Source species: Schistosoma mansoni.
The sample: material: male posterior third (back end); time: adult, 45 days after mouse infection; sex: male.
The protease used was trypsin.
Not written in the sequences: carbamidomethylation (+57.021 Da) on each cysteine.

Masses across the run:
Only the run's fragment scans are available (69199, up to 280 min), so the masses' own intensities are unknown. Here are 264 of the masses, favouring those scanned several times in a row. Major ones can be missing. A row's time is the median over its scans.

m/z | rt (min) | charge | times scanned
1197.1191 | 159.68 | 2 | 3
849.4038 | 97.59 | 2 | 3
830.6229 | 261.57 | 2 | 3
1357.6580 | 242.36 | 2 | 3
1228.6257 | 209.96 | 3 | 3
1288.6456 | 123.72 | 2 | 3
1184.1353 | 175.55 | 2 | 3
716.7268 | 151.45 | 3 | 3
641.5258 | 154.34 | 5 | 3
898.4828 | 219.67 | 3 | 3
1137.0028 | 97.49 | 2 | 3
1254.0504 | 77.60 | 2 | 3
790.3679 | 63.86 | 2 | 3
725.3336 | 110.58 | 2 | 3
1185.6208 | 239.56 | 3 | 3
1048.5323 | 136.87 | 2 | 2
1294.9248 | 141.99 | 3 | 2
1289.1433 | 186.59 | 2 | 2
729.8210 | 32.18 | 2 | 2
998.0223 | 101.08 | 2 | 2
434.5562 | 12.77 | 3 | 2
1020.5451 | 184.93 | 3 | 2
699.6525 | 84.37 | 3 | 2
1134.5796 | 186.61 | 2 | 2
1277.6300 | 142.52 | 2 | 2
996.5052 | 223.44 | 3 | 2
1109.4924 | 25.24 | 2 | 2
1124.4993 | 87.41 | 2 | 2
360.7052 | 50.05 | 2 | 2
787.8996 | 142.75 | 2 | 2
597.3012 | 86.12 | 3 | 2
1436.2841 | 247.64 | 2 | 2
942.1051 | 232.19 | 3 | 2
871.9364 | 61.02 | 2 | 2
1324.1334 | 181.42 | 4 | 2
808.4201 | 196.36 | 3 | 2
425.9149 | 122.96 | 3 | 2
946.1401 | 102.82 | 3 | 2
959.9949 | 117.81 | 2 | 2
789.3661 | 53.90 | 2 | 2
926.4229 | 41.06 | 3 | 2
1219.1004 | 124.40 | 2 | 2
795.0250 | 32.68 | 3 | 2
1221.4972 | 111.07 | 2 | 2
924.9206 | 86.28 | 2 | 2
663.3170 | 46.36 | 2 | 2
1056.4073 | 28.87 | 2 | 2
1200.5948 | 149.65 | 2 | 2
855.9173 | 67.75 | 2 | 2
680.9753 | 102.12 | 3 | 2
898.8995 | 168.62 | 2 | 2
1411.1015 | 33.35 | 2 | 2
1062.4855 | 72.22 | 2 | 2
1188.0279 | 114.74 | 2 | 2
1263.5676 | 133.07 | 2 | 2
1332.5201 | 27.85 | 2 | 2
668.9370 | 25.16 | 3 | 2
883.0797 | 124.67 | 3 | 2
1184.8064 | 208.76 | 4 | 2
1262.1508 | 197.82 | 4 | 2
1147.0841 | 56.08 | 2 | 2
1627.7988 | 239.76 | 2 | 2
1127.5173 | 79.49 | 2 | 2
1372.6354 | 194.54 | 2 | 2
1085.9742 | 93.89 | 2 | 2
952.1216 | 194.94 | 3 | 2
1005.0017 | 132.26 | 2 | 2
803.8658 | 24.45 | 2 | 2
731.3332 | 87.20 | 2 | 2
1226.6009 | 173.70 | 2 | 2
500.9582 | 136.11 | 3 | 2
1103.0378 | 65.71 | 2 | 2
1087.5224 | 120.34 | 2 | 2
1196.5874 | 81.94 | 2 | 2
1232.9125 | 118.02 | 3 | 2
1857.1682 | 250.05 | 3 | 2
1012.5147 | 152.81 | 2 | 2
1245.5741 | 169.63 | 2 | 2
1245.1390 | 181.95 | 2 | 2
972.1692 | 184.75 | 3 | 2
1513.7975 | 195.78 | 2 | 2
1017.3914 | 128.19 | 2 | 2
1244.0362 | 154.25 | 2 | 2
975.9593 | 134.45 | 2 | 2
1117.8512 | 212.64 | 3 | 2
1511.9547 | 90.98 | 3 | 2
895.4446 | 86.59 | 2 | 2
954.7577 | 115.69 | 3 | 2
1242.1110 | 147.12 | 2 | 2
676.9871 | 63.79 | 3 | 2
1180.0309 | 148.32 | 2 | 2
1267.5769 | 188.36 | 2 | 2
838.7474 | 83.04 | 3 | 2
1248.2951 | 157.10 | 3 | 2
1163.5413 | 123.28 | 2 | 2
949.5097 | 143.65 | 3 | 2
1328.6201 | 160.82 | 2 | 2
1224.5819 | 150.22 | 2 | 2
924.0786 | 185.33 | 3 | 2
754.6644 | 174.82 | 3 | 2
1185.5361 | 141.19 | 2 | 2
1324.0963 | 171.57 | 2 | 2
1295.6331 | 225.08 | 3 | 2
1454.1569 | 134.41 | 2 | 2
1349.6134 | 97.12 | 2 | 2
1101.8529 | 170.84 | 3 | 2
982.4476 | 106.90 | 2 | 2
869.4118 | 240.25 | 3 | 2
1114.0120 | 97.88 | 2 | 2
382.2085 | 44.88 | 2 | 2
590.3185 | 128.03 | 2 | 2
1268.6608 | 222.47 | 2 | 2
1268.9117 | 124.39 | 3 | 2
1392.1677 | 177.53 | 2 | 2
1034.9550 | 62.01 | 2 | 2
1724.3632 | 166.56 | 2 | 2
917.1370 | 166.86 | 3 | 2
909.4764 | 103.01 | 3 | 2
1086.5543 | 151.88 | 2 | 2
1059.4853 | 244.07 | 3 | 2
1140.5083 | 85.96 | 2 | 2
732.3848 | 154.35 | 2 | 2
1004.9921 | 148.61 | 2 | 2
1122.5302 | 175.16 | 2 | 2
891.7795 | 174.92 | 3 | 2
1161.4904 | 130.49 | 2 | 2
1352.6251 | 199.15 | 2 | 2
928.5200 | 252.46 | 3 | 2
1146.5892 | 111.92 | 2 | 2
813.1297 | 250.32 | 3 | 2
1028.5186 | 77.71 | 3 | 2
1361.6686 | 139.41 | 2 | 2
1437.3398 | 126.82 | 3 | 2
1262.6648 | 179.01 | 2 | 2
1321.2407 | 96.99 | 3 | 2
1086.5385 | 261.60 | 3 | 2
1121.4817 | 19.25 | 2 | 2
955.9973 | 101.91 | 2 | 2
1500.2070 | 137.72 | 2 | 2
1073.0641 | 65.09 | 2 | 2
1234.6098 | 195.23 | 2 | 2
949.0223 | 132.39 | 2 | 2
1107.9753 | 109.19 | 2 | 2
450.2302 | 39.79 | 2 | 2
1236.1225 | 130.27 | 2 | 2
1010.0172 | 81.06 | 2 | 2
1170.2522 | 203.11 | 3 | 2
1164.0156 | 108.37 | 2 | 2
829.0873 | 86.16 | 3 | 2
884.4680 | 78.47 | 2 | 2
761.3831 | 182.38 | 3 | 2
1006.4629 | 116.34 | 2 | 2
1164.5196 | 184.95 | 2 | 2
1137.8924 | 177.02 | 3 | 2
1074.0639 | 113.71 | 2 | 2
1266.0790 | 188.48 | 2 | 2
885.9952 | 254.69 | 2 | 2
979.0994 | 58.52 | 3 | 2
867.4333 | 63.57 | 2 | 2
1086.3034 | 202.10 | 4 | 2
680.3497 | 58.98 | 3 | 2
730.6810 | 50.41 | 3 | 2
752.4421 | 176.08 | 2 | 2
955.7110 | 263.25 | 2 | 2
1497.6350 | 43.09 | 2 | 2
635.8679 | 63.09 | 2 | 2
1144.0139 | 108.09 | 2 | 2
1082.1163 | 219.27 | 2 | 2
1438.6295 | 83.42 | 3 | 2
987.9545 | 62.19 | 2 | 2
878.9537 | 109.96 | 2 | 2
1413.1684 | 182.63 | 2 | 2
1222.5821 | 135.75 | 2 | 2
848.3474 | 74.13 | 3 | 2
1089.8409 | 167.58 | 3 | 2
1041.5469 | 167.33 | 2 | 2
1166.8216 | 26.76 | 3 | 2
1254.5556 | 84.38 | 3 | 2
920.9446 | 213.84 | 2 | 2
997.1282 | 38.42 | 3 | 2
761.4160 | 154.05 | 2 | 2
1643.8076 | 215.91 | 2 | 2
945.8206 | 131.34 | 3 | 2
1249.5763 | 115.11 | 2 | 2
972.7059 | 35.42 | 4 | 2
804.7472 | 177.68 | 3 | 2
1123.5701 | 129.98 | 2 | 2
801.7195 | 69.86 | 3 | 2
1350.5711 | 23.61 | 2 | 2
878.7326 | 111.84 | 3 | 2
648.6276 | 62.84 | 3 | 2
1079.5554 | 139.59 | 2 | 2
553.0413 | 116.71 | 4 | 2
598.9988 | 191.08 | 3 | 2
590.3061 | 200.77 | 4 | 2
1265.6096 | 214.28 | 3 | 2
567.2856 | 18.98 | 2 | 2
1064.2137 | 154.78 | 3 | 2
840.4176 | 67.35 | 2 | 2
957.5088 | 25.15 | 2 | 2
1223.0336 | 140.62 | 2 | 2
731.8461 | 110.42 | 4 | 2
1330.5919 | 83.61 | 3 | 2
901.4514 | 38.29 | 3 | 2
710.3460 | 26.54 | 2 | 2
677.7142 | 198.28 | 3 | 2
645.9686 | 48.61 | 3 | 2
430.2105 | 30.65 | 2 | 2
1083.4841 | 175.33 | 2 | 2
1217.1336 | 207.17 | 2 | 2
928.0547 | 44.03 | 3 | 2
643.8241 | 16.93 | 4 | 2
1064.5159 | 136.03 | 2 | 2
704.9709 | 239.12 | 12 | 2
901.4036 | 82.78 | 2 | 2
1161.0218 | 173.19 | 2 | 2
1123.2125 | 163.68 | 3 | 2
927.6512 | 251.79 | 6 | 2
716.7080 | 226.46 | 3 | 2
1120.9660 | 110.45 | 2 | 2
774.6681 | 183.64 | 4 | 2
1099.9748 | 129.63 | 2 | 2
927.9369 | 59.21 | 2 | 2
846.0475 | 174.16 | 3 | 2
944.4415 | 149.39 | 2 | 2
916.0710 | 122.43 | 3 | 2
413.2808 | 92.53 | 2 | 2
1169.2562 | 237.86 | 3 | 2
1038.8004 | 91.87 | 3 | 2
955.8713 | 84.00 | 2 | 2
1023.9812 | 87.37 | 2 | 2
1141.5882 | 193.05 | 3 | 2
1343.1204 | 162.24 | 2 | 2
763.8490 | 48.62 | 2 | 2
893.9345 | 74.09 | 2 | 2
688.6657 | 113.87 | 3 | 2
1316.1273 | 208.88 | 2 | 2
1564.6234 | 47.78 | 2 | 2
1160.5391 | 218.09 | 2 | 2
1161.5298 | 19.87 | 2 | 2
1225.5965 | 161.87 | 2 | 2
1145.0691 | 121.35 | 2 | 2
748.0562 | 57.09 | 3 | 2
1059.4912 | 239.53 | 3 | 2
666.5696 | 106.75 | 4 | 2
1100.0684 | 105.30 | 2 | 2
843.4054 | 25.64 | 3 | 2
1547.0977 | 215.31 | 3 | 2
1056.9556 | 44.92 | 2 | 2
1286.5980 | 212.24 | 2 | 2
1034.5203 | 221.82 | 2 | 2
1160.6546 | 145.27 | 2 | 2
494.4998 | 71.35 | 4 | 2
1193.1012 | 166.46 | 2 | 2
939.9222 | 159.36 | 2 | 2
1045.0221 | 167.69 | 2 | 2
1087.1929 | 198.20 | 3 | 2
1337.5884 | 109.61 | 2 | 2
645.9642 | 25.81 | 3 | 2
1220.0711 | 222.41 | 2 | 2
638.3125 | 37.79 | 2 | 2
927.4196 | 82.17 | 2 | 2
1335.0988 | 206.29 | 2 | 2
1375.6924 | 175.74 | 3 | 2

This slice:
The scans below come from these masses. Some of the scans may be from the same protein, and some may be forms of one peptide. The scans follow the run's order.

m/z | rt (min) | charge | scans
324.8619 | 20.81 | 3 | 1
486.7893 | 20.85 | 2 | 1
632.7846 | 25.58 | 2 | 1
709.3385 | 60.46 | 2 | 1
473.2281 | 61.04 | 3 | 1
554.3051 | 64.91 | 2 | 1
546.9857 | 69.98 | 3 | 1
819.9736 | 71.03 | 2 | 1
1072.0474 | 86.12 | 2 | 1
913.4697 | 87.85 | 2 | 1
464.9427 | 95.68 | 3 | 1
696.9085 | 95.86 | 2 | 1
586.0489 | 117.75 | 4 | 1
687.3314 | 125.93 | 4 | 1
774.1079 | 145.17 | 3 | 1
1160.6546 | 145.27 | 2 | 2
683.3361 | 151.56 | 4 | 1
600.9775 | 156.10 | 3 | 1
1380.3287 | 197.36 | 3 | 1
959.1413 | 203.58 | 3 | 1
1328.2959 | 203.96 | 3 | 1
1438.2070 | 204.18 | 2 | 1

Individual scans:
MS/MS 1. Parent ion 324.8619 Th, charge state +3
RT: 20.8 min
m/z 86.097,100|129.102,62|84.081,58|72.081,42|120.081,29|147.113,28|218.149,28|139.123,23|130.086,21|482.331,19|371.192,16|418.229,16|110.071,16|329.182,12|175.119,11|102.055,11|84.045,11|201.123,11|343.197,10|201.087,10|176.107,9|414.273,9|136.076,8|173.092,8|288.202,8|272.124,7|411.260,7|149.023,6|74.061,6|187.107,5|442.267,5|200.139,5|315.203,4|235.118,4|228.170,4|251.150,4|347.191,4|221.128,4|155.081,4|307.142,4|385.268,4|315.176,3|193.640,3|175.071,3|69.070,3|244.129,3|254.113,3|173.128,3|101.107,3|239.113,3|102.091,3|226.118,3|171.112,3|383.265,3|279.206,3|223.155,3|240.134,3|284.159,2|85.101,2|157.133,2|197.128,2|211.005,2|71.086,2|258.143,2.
Suggested sequence: VKDVLAEAK [confident]
Source protein: thioredoxin-disulfide reductase (NADPH) (A0A3Q0KFL1)
Peak labels:
72.081: imm(V)
74.061: y1^2
84.045: imm(E-H2O)
84.081: imm(K-NH3)
86.097: imm(L/I)
101.107: imm(K)
102.055: imm(E)
129.102: y1-H2O
130.086: y1-NH3
147.113: y1
173.092: int AE-CO
200.139: y2-H2O
201.087: int AE
201.123: y2-NH3
218.149: y2
228.170: b2
244.129: int KD
254.113: int AEA-H2O
272.124: int AEA
315.203: a3
329.182: y3-H2O
343.197: b3
347.191: y3
414.273: a4
418.229: y4
442.267: b4

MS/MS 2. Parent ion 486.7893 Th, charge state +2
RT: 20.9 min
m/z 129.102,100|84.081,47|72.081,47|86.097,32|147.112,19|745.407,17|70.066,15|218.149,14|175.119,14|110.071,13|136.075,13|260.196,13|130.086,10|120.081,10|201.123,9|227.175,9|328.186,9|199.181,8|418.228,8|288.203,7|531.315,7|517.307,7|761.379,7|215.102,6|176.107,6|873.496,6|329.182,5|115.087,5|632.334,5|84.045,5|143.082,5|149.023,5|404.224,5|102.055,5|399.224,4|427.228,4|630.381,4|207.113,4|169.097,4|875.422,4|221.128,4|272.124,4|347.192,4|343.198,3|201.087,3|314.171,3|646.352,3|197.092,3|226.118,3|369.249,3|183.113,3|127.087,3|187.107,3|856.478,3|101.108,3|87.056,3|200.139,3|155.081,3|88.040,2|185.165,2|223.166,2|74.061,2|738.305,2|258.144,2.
Same neutral mass as scan 1, in a different charge state and at about the same time. Recurring here: that scan's b3, y1, y2, y3 and y4.
Suggested sequence: VKDVLAEAK [confident]
Source protein: thioredoxin-disulfide reductase (NADPH) (A0A3Q0KFL1)
Peak labels:
72.081: imm(V)
84.045: imm(E-H2O)
84.081: imm(K-NH3)
86.097: imm(L/I)
88.040: imm(D)
101.108: imm(K)
102.055: imm(E)
129.102: y1-H2O
130.086: y1-NH3
147.112: y1
200.139: y2-H2O
201.123: y2-NH3
218.149: y2
272.124: int AEA
314.171: int LAE
328.186: int DVL
329.182: y3-H2O
343.198: b3
347.192: y3
399.224: int DVLA
418.228: y4
531.315: y5
630.381: y6
745.407: y7
856.478: y8-NH3
873.496: y8

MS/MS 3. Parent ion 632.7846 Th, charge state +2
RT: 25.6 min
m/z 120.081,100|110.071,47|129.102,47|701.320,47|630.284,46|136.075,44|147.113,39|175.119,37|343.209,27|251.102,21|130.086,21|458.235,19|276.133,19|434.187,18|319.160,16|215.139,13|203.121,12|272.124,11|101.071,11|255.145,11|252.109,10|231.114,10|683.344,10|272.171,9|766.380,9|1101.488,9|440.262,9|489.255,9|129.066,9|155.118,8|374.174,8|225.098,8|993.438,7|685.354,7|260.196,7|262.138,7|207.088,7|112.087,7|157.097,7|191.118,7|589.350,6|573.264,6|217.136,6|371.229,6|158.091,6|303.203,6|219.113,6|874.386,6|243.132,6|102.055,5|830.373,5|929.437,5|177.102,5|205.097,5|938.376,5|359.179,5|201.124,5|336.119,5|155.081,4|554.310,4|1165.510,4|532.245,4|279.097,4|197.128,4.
Suggested sequence: VGDYM(+15.99)ENHGVK [confident]
Source protein: thioredoxin-disulfide reductase (NADPH) (A0A3Q0KFL1)
Peak labels:
102.055: imm(E)
110.071: imm(H)
129.102: a2
130.086: y1-NH3
136.075: imm(Y)
147.113: y1
157.097: b2
272.124: b3
303.203: y3
336.119: int GDY
440.262: y4
554.310: y5
683.344: y6
766.380: y7-CH4SO
830.373: y7
993.438: y8
1165.510: y10

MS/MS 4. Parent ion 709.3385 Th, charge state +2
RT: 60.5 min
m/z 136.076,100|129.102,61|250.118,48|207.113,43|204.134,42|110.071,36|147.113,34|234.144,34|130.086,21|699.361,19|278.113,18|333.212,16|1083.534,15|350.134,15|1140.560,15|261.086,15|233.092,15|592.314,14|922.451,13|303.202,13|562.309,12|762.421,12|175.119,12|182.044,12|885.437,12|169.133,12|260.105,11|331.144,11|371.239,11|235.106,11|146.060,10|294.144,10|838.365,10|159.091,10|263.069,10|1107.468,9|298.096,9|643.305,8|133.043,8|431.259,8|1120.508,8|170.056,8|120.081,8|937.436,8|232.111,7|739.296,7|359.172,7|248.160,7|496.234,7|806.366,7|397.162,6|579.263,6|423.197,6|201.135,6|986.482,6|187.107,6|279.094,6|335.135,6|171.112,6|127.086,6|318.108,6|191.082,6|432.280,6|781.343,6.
Suggested sequence: NYGPTWHCVVGK [confident]
Source protein: Dynein light chain (A0A5K4F8Q6)
Peak labels:
110.071: imm(H)
129.102: y1-H2O
130.086: y1-NH3
133.043: imm(C(cam))
136.076: imm(Y)
147.113: y1
159.091: imm(W)
187.107: y2-NH3
204.134: y2
250.118: a2
260.105: b2-H2O
261.086: b2-NH3
278.113: b2
298.096: int HC
303.202: y3
318.108: b3-NH3
335.135: b3
359.172: int CVV
397.162: int HCV
496.234: int HCVV
643.305: y11-H2O^2
699.361: y6
781.343: int PTWHCV
838.365: b7-H2O
885.437: y7
986.482: y8
1083.534: y9
1140.560: y10

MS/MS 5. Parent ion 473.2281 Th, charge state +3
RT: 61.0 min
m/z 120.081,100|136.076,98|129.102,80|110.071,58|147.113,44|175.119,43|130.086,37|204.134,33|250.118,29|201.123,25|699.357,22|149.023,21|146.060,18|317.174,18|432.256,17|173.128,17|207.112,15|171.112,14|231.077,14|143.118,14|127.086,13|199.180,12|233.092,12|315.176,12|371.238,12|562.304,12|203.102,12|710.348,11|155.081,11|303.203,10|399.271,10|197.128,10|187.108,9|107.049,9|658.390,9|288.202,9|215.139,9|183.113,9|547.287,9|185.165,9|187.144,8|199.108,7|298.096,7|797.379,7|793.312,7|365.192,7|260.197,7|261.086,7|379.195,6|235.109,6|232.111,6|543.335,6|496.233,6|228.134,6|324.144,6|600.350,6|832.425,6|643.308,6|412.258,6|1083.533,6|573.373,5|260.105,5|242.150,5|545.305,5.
Same neutral mass as scan 4, in a different charge state. Shared peaks include that scan's y1, y2, y3, y6 and y9.
Suggested sequence: NYGPTWHCVVGK [confident]
Source protein: Dynein light chain (A0A5K4F8Q6)
Peak labels:
110.071: imm(H)
129.102: y1-H2O
130.086: y1-NH3
136.076: imm(Y)
147.113: y1
187.108: y2-NH3
204.134: y2
250.118: a2
260.105: b2-H2O
261.086: b2-NH3
303.203: y3
496.233: int HCVV
562.304: y5
643.308: y11-H2O^2
699.357: y6
1083.533: y9

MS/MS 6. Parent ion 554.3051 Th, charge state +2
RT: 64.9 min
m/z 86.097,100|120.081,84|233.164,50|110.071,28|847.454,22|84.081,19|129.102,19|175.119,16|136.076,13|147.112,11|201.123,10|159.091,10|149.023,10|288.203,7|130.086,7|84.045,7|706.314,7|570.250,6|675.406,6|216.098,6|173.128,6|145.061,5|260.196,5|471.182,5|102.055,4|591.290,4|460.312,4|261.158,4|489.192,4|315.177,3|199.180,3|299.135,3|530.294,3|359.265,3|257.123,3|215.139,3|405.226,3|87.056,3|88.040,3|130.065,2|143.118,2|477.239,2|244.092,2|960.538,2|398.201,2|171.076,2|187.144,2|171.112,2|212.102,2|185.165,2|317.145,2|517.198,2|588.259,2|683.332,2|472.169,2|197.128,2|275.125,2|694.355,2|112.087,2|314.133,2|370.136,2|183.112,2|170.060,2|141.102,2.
Suggested sequence: FIGDSQTVLK [confident]
Source protein: thioredoxin-disulfide reductase (NADPH) (A0A3Q0KFL1)
Peak labels:
84.045: imm(Q-NH3)
84.081: imm(K-NH3)
86.097: imm(L/I)
88.040: imm(D)
120.081: imm(F)
129.102: y1-H2O
130.086: y1-NH3
143.118: int IG-CO
147.112: y1
171.112: int IG
173.128: int TV-CO
183.112: int TV-H2O
201.123: int TV
216.098: int SQ
233.164: a2
260.196: y2
261.158: b2
299.135: int SQT-H2O
317.145: int SQT
359.265: y3
460.312: y4
675.406: y6
847.454: y8
960.538: y9

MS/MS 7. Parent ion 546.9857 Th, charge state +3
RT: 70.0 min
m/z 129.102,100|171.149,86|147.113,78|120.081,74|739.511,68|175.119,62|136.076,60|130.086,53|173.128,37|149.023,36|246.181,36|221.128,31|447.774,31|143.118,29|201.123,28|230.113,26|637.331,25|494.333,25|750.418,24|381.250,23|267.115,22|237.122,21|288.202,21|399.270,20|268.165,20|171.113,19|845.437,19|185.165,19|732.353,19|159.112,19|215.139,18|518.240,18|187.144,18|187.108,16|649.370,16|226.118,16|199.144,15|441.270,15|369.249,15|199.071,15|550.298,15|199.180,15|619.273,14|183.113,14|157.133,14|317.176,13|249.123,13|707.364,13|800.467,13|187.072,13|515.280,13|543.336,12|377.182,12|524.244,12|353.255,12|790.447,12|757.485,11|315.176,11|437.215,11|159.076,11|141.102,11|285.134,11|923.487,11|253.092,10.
Suggested sequence: VVDTENNKPGLLLVK [probable]
Source protein: thioredoxin-disulfide reductase (NADPH) (A0A3Q0KFL1)
Peak labels:
129.102: y1-H2O
130.086: y1-NH3
147.113: y1
171.149: a2
199.144: b2
246.181: y2
268.165: int PGL
381.250: int PGLL
494.333: int PGLLL
739.511: y7
Looks chimeric with: SLHDALLVVK [z=2] - b2 201.123, b5 524.244, b6 637.331, b7 750.418, y7 757.485

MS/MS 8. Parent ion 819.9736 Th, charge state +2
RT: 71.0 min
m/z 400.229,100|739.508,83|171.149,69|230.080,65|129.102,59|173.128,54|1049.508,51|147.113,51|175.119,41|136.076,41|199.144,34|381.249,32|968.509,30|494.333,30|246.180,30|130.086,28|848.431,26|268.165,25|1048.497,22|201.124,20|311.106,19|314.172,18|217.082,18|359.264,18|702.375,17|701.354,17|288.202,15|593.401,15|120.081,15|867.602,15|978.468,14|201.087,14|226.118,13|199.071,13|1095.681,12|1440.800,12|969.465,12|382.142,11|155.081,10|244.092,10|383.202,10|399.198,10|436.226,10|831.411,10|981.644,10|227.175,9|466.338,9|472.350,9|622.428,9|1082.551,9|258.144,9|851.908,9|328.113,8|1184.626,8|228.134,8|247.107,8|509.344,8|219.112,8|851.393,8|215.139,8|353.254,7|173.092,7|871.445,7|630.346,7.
The same neutral mass as scan 7, in a different charge state. Recurring here: that scan's b2, y1, y2 and y7.
Suggested sequence: VVDTENNKPGLLLVK [confident]
Source protein: thioredoxin-disulfide reductase (NADPH) (A0A3Q0KFL1)
Peak labels:
129.102: y1-H2O
130.086: y1-NH3
147.113: y1
171.149: a2
199.144: b2
246.180: y2
268.165: int PGL
314.172: b3
359.264: y3
381.249: int PGLL
472.350: y4
494.333: int PGLLL
593.401: int PGLLLV
739.508: y7
867.602: y8
981.644: y9
1095.681: y10
1440.800: y13

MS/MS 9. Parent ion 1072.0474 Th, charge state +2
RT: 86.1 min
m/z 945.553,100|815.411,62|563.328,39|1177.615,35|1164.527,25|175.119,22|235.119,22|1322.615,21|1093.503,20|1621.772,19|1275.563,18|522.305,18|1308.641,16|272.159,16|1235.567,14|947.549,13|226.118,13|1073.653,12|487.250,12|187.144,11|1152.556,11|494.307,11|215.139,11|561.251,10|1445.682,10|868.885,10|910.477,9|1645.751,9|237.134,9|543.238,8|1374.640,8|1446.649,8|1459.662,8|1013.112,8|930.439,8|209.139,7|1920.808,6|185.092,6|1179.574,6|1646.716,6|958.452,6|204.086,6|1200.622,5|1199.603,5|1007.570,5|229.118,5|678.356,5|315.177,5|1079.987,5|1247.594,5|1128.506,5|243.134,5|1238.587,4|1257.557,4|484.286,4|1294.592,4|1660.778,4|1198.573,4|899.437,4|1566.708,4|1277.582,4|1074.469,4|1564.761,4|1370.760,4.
Suggested sequence: TIGIHPTCSETFTTLHVTK [probable]
Source protein: thioredoxin-disulfide reductase (NADPH) (A0A3Q0KFL1)
Peak labels:
187.144: a2
215.139: b2
272.159: b3
484.286: y4
494.307: a5
522.305: b5
1445.682: b13
1621.772: y14

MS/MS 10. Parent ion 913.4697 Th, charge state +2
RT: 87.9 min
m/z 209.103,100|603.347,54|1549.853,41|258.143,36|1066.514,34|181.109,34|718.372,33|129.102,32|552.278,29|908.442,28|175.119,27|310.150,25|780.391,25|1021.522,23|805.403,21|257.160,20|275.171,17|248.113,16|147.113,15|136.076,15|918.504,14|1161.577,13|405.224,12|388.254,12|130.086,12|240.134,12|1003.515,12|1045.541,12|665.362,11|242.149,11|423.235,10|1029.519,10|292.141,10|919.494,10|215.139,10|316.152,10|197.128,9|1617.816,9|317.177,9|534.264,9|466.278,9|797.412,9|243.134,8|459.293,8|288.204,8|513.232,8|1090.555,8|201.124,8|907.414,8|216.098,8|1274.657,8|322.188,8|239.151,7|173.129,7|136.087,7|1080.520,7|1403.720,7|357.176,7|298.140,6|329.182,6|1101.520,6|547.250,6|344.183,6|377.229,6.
Suggested sequence: HATIELDQLSN(+0.98)GSAIQK [confident]
Source protein: thioredoxin-disulfide reductase (NADPH) (A0A3Q0KFL1)
Peak labels:
129.102: y1-H2O
130.086: y1-NH3
147.113: y1
173.129: int LS-CO
181.109: a2
197.128: int TI-H2O
201.124: int LS
209.103: b2
215.139: int TI
216.098: int GSA
242.149: int QL
243.134: int IE
257.160: y2-H2O
258.143: y2-NH3
275.171: y2
292.141: b3-H2O
298.140: int LSN(+0.98)-H2O
310.150: b3
316.152: int LSN(+0.98)
329.182: int QLS
344.183: int TIE
357.176: int LDQ
388.254: y3
405.224: b4-H2O
423.235: b4
459.293: y4
534.264: b5-H2O
552.278: b5
603.347: y6
665.362: b6
718.372: y7
780.391: b7
805.403: y8
908.442: b8
1003.515: b9-H2O
1021.522: b9
1029.519: y10-NH3
1090.555: b10-H2O
1161.577: y11
1274.657: y12
1617.816: y15

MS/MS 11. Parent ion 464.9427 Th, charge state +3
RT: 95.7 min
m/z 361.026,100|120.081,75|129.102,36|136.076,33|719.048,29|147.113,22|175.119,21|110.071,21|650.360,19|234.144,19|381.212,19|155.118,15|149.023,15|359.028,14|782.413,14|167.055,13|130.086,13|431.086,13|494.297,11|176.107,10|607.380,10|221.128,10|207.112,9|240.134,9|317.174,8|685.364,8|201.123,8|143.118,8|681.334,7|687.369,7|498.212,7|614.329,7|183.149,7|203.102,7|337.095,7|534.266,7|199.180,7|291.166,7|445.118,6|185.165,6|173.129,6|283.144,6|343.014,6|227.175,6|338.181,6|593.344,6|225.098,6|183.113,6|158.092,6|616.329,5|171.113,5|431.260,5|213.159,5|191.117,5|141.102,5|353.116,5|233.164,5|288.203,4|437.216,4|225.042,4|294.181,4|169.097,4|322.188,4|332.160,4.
Suggested sequence: unknown

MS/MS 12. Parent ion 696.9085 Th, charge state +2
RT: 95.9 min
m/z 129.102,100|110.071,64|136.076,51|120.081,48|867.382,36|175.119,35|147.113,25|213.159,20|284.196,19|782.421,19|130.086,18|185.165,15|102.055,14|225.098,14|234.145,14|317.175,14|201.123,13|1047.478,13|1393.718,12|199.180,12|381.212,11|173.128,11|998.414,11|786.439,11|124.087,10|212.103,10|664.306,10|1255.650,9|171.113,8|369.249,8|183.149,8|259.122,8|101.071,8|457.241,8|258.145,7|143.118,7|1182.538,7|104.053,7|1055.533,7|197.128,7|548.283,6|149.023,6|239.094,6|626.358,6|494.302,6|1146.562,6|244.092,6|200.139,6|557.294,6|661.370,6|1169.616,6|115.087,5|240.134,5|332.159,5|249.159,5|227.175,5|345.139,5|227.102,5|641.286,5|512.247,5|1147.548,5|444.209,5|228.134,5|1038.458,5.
Suggested sequence: KTVD(+14.02)SAAVILFSK [unlikely]; K(+14.02)TVDSAAVILFSK [unlikely]
These differ only in where the modification sits.
Source protein: thioredoxin-disulfide reductase (NADPH) (A0A3Q0KFL1), if the peptide is right
Peak labels (top candidate):
120.081: imm(F)
129.102: y1-H2O
130.086: y1-NH3
147.113: y1
234.145: y2
381.212: y3
494.302: y4
786.439: b8

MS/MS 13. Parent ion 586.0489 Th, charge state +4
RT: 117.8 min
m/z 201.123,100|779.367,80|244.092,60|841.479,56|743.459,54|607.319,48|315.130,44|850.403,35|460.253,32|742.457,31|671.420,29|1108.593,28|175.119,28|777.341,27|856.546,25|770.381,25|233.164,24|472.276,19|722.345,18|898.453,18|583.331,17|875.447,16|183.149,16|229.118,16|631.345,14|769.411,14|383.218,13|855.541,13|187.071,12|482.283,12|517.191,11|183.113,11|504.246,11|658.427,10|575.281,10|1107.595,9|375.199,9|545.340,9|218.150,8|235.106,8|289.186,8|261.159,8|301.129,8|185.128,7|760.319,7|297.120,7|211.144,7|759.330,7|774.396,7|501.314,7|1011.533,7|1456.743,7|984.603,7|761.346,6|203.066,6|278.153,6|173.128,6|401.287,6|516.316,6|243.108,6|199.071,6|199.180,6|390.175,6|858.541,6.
Suggested sequence: DIEVYHSNFKPLEWTVAHR [confident]
Source protein: thioredoxin-disulfide reductase (NADPH) (A0A3Q0KFL1)
Peak labels:
175.119: y1
201.123: a2
229.118: b2
383.218: y3
482.283: y4
583.331: y5
769.411: y6
898.453: y7
1011.533: y8
1108.593: y9

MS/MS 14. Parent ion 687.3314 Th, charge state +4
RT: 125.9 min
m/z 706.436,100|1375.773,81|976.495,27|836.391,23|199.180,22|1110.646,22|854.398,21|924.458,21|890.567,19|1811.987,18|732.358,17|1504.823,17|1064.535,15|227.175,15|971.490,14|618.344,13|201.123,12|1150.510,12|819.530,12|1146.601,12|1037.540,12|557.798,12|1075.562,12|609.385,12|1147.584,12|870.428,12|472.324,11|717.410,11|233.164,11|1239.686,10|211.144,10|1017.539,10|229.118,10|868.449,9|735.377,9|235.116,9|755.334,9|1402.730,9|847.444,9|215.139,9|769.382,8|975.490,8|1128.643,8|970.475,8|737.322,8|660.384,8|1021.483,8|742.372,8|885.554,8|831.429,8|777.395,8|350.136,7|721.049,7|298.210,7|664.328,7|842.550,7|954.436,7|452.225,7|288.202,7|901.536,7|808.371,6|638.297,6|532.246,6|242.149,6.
Suggested sequence: ISHNWSTM(+15.99)VEGVQSHIGSLNWGYK [possible]
Source protein: thioredoxin-disulfide reductase (NADPH) (A0A3Q0KFL1), if the peptide is right
Peak labels:
201.123: b2
452.225: b4
638.297: b5
808.371: b7-H2O
924.458: y8
1037.540: y9

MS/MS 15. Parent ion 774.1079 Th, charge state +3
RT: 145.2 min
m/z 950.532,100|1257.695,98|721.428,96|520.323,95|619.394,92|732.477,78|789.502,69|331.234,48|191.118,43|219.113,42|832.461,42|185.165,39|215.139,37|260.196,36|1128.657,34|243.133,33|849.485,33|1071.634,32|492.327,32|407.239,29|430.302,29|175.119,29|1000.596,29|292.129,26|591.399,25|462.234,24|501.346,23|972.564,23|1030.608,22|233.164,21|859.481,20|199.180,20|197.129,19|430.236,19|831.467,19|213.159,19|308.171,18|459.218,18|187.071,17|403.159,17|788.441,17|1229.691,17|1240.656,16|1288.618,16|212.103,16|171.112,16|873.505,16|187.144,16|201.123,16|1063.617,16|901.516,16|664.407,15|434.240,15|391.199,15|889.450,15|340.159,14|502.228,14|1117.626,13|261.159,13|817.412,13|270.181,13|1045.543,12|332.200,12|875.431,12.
Suggested sequence: VLGLHVLGPNAGEITQGYAVAIK [confident]
Source protein: thioredoxin-disulfide reductase (NADPH) (A0A3Q0KFL1)
Peak labels:
171.112: int LG
185.165: a2
187.071: int GE
187.144: int IT-CO
197.129: int IT-H2O
212.103: int PN
213.159: b2
215.139: int IT
243.133: int EI
260.196: y2
270.181: b3
292.129: int GYA
308.171: int GLH
331.234: y3
391.199: int GYAV
407.239: int GLHV
430.302: y4
492.327: a5
501.346: y5
520.323: b5
591.399: a6
619.394: b6
664.407: y6
721.428: y7
732.477: b7
789.502: b8
832.461: y8-NH3
849.485: y8
950.532: y9
1000.596: b10
1063.617: y10
1071.634: b11
1128.657: b12
1240.656: b13-NH3
1257.695: b13

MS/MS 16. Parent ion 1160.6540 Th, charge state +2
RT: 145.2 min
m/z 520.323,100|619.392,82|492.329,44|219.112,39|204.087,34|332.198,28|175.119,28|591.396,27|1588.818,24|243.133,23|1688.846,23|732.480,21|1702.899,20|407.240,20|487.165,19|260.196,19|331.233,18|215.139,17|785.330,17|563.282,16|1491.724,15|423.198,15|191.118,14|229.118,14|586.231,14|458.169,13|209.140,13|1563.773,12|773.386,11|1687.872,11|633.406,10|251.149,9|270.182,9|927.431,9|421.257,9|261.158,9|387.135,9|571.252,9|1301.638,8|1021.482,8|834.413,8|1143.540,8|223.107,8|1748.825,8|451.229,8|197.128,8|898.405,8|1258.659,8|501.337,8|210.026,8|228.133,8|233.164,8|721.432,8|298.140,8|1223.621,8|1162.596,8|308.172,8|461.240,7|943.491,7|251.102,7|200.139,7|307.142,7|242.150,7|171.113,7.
The same neutral mass as scan 15, at another charge and at about the same time. Shared peaks include scan 15's b3, b5, b6, b7, y2, y3, y5 and y7.
Suggested sequence: VLGLHVLGPNAGEITQGYAVAIK [probable]
Source protein: thioredoxin-disulfide reductase (NADPH) (A0A3Q0KFL1)
Peak labels:
242.150: int AVA
260.196: y2
270.182: b3
308.172: int GLH
331.233: y3
407.240: int GLHV
421.257: int LGLH
492.329: a5
501.337: y5
520.323: b5
591.396: a6
619.392: b6
721.432: y7
732.480: b7
1588.818: y16

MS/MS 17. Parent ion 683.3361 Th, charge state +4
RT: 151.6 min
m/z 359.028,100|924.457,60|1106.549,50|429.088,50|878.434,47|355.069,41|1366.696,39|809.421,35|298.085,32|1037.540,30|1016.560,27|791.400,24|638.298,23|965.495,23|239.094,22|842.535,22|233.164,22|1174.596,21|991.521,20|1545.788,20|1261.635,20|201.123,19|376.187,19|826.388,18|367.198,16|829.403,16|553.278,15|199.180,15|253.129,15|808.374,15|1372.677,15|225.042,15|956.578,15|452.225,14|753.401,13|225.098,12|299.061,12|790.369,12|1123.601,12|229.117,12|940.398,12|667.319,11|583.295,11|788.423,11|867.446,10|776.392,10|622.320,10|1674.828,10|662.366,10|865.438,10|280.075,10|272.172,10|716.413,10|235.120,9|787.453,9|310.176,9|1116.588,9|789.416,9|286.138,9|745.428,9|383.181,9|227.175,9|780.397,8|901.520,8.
Suggested sequence: ISHNWSTMVEGVQSHIGSLNWGYK [confident]
Source protein: thioredoxin-disulfide reductase (NADPH) (A0A3Q0KFL1)
Peak labels:
201.123: b2
286.138: int VEG
310.176: y2
367.198: y3
452.225: b4
553.278: y4
622.320: y11-H2O^2
638.298: b5
667.319: y5
780.397: y6
808.374: b7-H2O
826.388: b7
829.403: y15-NH3^2
867.446: y7
878.434: y16-H2O^2
924.457: y8
940.398: b8-NH3
1037.540: y9
1174.596: y10
1261.635: y11
1372.677: y12-NH3
1545.788: y14
1674.828: y15

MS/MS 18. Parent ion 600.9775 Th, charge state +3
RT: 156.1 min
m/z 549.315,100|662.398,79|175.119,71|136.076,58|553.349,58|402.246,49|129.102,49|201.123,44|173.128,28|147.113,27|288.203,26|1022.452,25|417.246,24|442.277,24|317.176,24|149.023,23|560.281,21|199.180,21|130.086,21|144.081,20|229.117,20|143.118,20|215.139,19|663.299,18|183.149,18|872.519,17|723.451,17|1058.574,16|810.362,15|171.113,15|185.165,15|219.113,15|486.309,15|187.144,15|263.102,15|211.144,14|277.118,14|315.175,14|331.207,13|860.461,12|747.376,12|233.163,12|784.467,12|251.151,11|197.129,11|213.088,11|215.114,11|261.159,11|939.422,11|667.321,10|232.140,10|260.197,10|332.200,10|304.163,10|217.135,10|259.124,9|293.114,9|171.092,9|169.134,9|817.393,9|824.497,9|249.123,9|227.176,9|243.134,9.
Suggested sequence: KFEEEFETVIFAVGR [confident]
Source protein: thioredoxin-disulfide reductase (NADPH) (A0A3Q0KFL1)
Peak labels:
175.119: y1
215.114: y2-NH3
232.140: y2
331.207: y3
402.246: y4
549.315: y5
662.398: y6
663.299: b5
810.362: b6
1022.452: b8-H2O

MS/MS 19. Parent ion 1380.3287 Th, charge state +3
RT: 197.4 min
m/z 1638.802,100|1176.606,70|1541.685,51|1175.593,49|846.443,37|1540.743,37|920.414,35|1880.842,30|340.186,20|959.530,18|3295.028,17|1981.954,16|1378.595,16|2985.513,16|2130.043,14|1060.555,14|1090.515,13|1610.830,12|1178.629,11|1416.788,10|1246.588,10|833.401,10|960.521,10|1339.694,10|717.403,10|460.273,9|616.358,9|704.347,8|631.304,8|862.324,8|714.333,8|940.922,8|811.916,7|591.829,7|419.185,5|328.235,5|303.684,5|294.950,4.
Suggested sequence: RLFAGATELTDYSNVATTVFTPLEYGACGLSEEDAIEK [probable]
Source protein: thioredoxin-disulfide reductase (NADPH) (A0A3Q0KFL1)
Peak labels:
340.186: int PLE
460.273: y4
616.358: b6
631.304: int PLEYGA
704.347: y6
717.403: b7
833.401: y7
846.443: b8
920.414: y8
940.922: y17^2
959.530: b9
1060.555: b10
1090.515: y10
1175.593: b11
1176.606: b11 isotope
1378.595: y13
1541.685: y14
1638.802: b15
1880.842: y17

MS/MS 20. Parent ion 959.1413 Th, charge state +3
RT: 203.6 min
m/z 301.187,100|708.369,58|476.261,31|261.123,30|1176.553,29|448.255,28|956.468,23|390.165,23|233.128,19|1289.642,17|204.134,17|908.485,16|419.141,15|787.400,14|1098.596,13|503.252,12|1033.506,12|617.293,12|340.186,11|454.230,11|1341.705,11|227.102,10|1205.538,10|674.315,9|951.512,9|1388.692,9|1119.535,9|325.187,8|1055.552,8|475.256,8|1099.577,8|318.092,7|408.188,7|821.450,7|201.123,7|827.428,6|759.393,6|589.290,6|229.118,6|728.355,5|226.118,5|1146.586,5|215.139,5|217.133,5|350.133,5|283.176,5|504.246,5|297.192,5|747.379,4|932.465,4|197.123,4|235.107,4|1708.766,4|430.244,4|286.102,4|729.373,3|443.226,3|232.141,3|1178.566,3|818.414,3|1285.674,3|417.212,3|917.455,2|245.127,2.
Suggested sequence: YPEIPGAVEYGITSDDLFSLPYFPGK [confident]
Source protein: thioredoxin-disulfide reductase (NADPH) (A0A3Q0KFL1)
Peak labels:
201.123: int SL
204.134: y2
215.139: int IT
217.133: int FP-CO
226.118: int PGA
227.102: int PE
229.118: int VE
233.128: a2
235.107: int FS
245.127: int FP
261.123: b2
283.176: y3-H2O
301.187: y3
318.092: int SDD
325.187: int PGAV
340.186: int PEI
350.133: int EYG
390.165: b3
408.188: int PYF
419.141: int TSDD
430.244: y4-H2O
448.255: y4
454.230: int PGAVE
475.256: a4
503.252: b4
617.293: int PGAVEY
708.369: y6
728.355: b7
821.450: y7
827.428: b8
908.485: y8
956.468: b9
1055.552: y9
1119.535: b10
1176.553: b11
1178.566: y22-NH3^2
1289.642: b12

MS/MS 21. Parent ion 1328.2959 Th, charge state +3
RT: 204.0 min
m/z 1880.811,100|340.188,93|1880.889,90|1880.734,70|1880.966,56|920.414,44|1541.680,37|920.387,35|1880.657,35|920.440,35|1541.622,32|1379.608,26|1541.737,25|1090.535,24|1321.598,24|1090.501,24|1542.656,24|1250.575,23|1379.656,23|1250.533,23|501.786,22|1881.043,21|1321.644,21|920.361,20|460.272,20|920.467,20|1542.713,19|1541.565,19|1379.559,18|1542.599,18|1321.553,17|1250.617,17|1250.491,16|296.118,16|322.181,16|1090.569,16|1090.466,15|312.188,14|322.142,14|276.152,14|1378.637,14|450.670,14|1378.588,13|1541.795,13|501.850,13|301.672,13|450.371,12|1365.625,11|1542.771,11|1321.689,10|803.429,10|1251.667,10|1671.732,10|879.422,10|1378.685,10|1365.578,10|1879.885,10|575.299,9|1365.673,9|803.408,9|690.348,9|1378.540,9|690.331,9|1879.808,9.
Relative to scan 19, the neutral mass is about 156.10 Da lighter. The peaks in common include that scan's y4, y8, y10 and y14. Shifted by that mass: scan 19's b8 to 690.348 (b7 here), b9 to 803.429 (b8 here).
Suggested sequence: LFAGATELTDYSNVATTVFTPLEYGACGLSEEDAIEK [probable]
Source protein: thioredoxin-disulfide reductase (NADPH) (A0A3Q0KFL1)
Peak labels:
276.152: y2
340.188: int PLE
460.272: y4
575.299: y5
690.348: b7
803.429: b8
920.414: y8
1090.535: y10
1250.575: y11
1321.598: y12
1365.625: b13-H2O
1378.637: y13
1541.680: y14
1880.889: y17

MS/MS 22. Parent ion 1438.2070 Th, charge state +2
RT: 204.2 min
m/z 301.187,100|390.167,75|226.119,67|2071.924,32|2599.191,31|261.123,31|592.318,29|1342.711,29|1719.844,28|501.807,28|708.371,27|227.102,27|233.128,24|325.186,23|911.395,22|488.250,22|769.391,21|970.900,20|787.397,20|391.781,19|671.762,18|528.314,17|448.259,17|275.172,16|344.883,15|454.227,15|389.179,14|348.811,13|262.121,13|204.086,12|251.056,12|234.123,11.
Same neutral mass as scan 20, at another charge. The peaks in common include that scan's b2, b3, y3, y4 and y6.
Suggested sequence: YPEIPGAVEYGITSDDLFSLPYFPGK [possible]
Source protein: thioredoxin-disulfide reductase (NADPH) (A0A3Q0KFL1), if the peptide is right
Peak labels:
226.119: int PGA
233.128: a2
261.123: b2
301.187: y3
325.186: int PGAV
390.167: b3
448.259: y4
454.227: int PGAVE
708.371: y6

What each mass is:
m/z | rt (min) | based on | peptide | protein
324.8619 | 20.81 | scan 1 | VKDVLAEAK | thioredoxin-disulfide reductase (NADPH) (A0A3Q0KFL1)
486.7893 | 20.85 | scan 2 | VKDVLAEAK | thioredoxin-disulfide reductase (NADPH) (A0A3Q0KFL1)
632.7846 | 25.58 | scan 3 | VGDYM(+15.99)ENHGVK | thioredoxin-disulfide reductase (NADPH) (A0A3Q0KFL1)
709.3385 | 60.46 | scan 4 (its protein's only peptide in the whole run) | NYGPTWHCVVGK | Dynein light chain (A0A5K4F8Q6) (rests on one peptide)
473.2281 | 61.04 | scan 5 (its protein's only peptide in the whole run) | NYGPTWHCVVGK | Dynein light chain (A0A5K4F8Q6) (rests on one peptide)
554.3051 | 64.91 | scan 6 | FIGDSQTVLK | thioredoxin-disulfide reductase (NADPH) (A0A3Q0KFL1)
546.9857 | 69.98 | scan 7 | VVDTENNKPGLLLVK | thioredoxin-disulfide reductase (NADPH) (A0A3Q0KFL1)
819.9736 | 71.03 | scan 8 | VVDTENNKPGLLLVK | thioredoxin-disulfide reductase (NADPH) (A0A3Q0KFL1)
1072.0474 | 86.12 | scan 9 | TIGIHPTCSETFTTLHVTK | thioredoxin-disulfide reductase (NADPH) (A0A3Q0KFL1)
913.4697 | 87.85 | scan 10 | HATIELDQLSN(+0.98)GSAIQK | thioredoxin-disulfide reductase (NADPH) (A0A3Q0KFL1)
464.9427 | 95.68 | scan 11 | no label | -
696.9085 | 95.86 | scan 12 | KTVD(+14.02)SAAVILFSK (only a guess) | thioredoxin-disulfide reductase (NADPH) (A0A3Q0KFL1), if the peptide is right
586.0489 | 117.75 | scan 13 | DIEVYHSNFKPLEWTVAHR | thioredoxin-disulfide reductase (NADPH) (A0A3Q0KFL1)
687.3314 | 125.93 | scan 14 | ISHNWSTM(+15.99)VEGVQSHIGSLNWGYK (uncertain) | thioredoxin-disulfide reductase (NADPH) (A0A3Q0KFL1), if the peptide is right
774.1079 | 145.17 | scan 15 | VLGLHVLGPNAGEITQGYAVAIK | thioredoxin-disulfide reductase (NADPH) (A0A3Q0KFL1)
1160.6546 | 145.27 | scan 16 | VLGLHVLGPNAGEITQGYAVAIK | thioredoxin-disulfide reductase (NADPH) (A0A3Q0KFL1)
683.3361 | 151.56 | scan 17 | ISHNWSTMVEGVQSHIGSLNWGYK | thioredoxin-disulfide reductase (NADPH) (A0A3Q0KFL1)
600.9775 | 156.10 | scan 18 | KFEEEFETVIFAVGR | thioredoxin-disulfide reductase (NADPH) (A0A3Q0KFL1)
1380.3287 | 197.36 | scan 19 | RLFAGATELTDYSNVATTVFTPLEYGACGLSEEDAIEK | thioredoxin-disulfide reductase (NADPH) (A0A3Q0KFL1)
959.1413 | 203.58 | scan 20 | YPEIPGAVEYGITSDDLFSLPYFPGK | thioredoxin-disulfide reductase (NADPH) (A0A3Q0KFL1)
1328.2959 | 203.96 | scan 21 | LFAGATELTDYSNVATTVFTPLEYGACGLSEEDAIEK | thioredoxin-disulfide reductase (NADPH) (A0A3Q0KFL1)
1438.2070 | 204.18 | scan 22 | YPEIPGAVEYGITSDDLFSLPYFPGK (uncertain) | thioredoxin-disulfide reductase (NADPH) (A0A3Q0KFL1), if the peptide is right

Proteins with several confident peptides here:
- Scans 1, 2, 3, 6, 7, 8, 9, 10, 13, 15, 16, 17, 18, 19, 20 and 21: 13 peptides of thioredoxin-disulfide reductase (NADPH) (A0A3Q0KFL1). These scans cover residues 68-76, 79-95, 115-124, 224-247, 297-322, 366-376, 391-405, 413-427, 489-526, 531-549, 568-590 and 601-619 of its 630 residues. Scans 12, 14 and 22 may belong here too.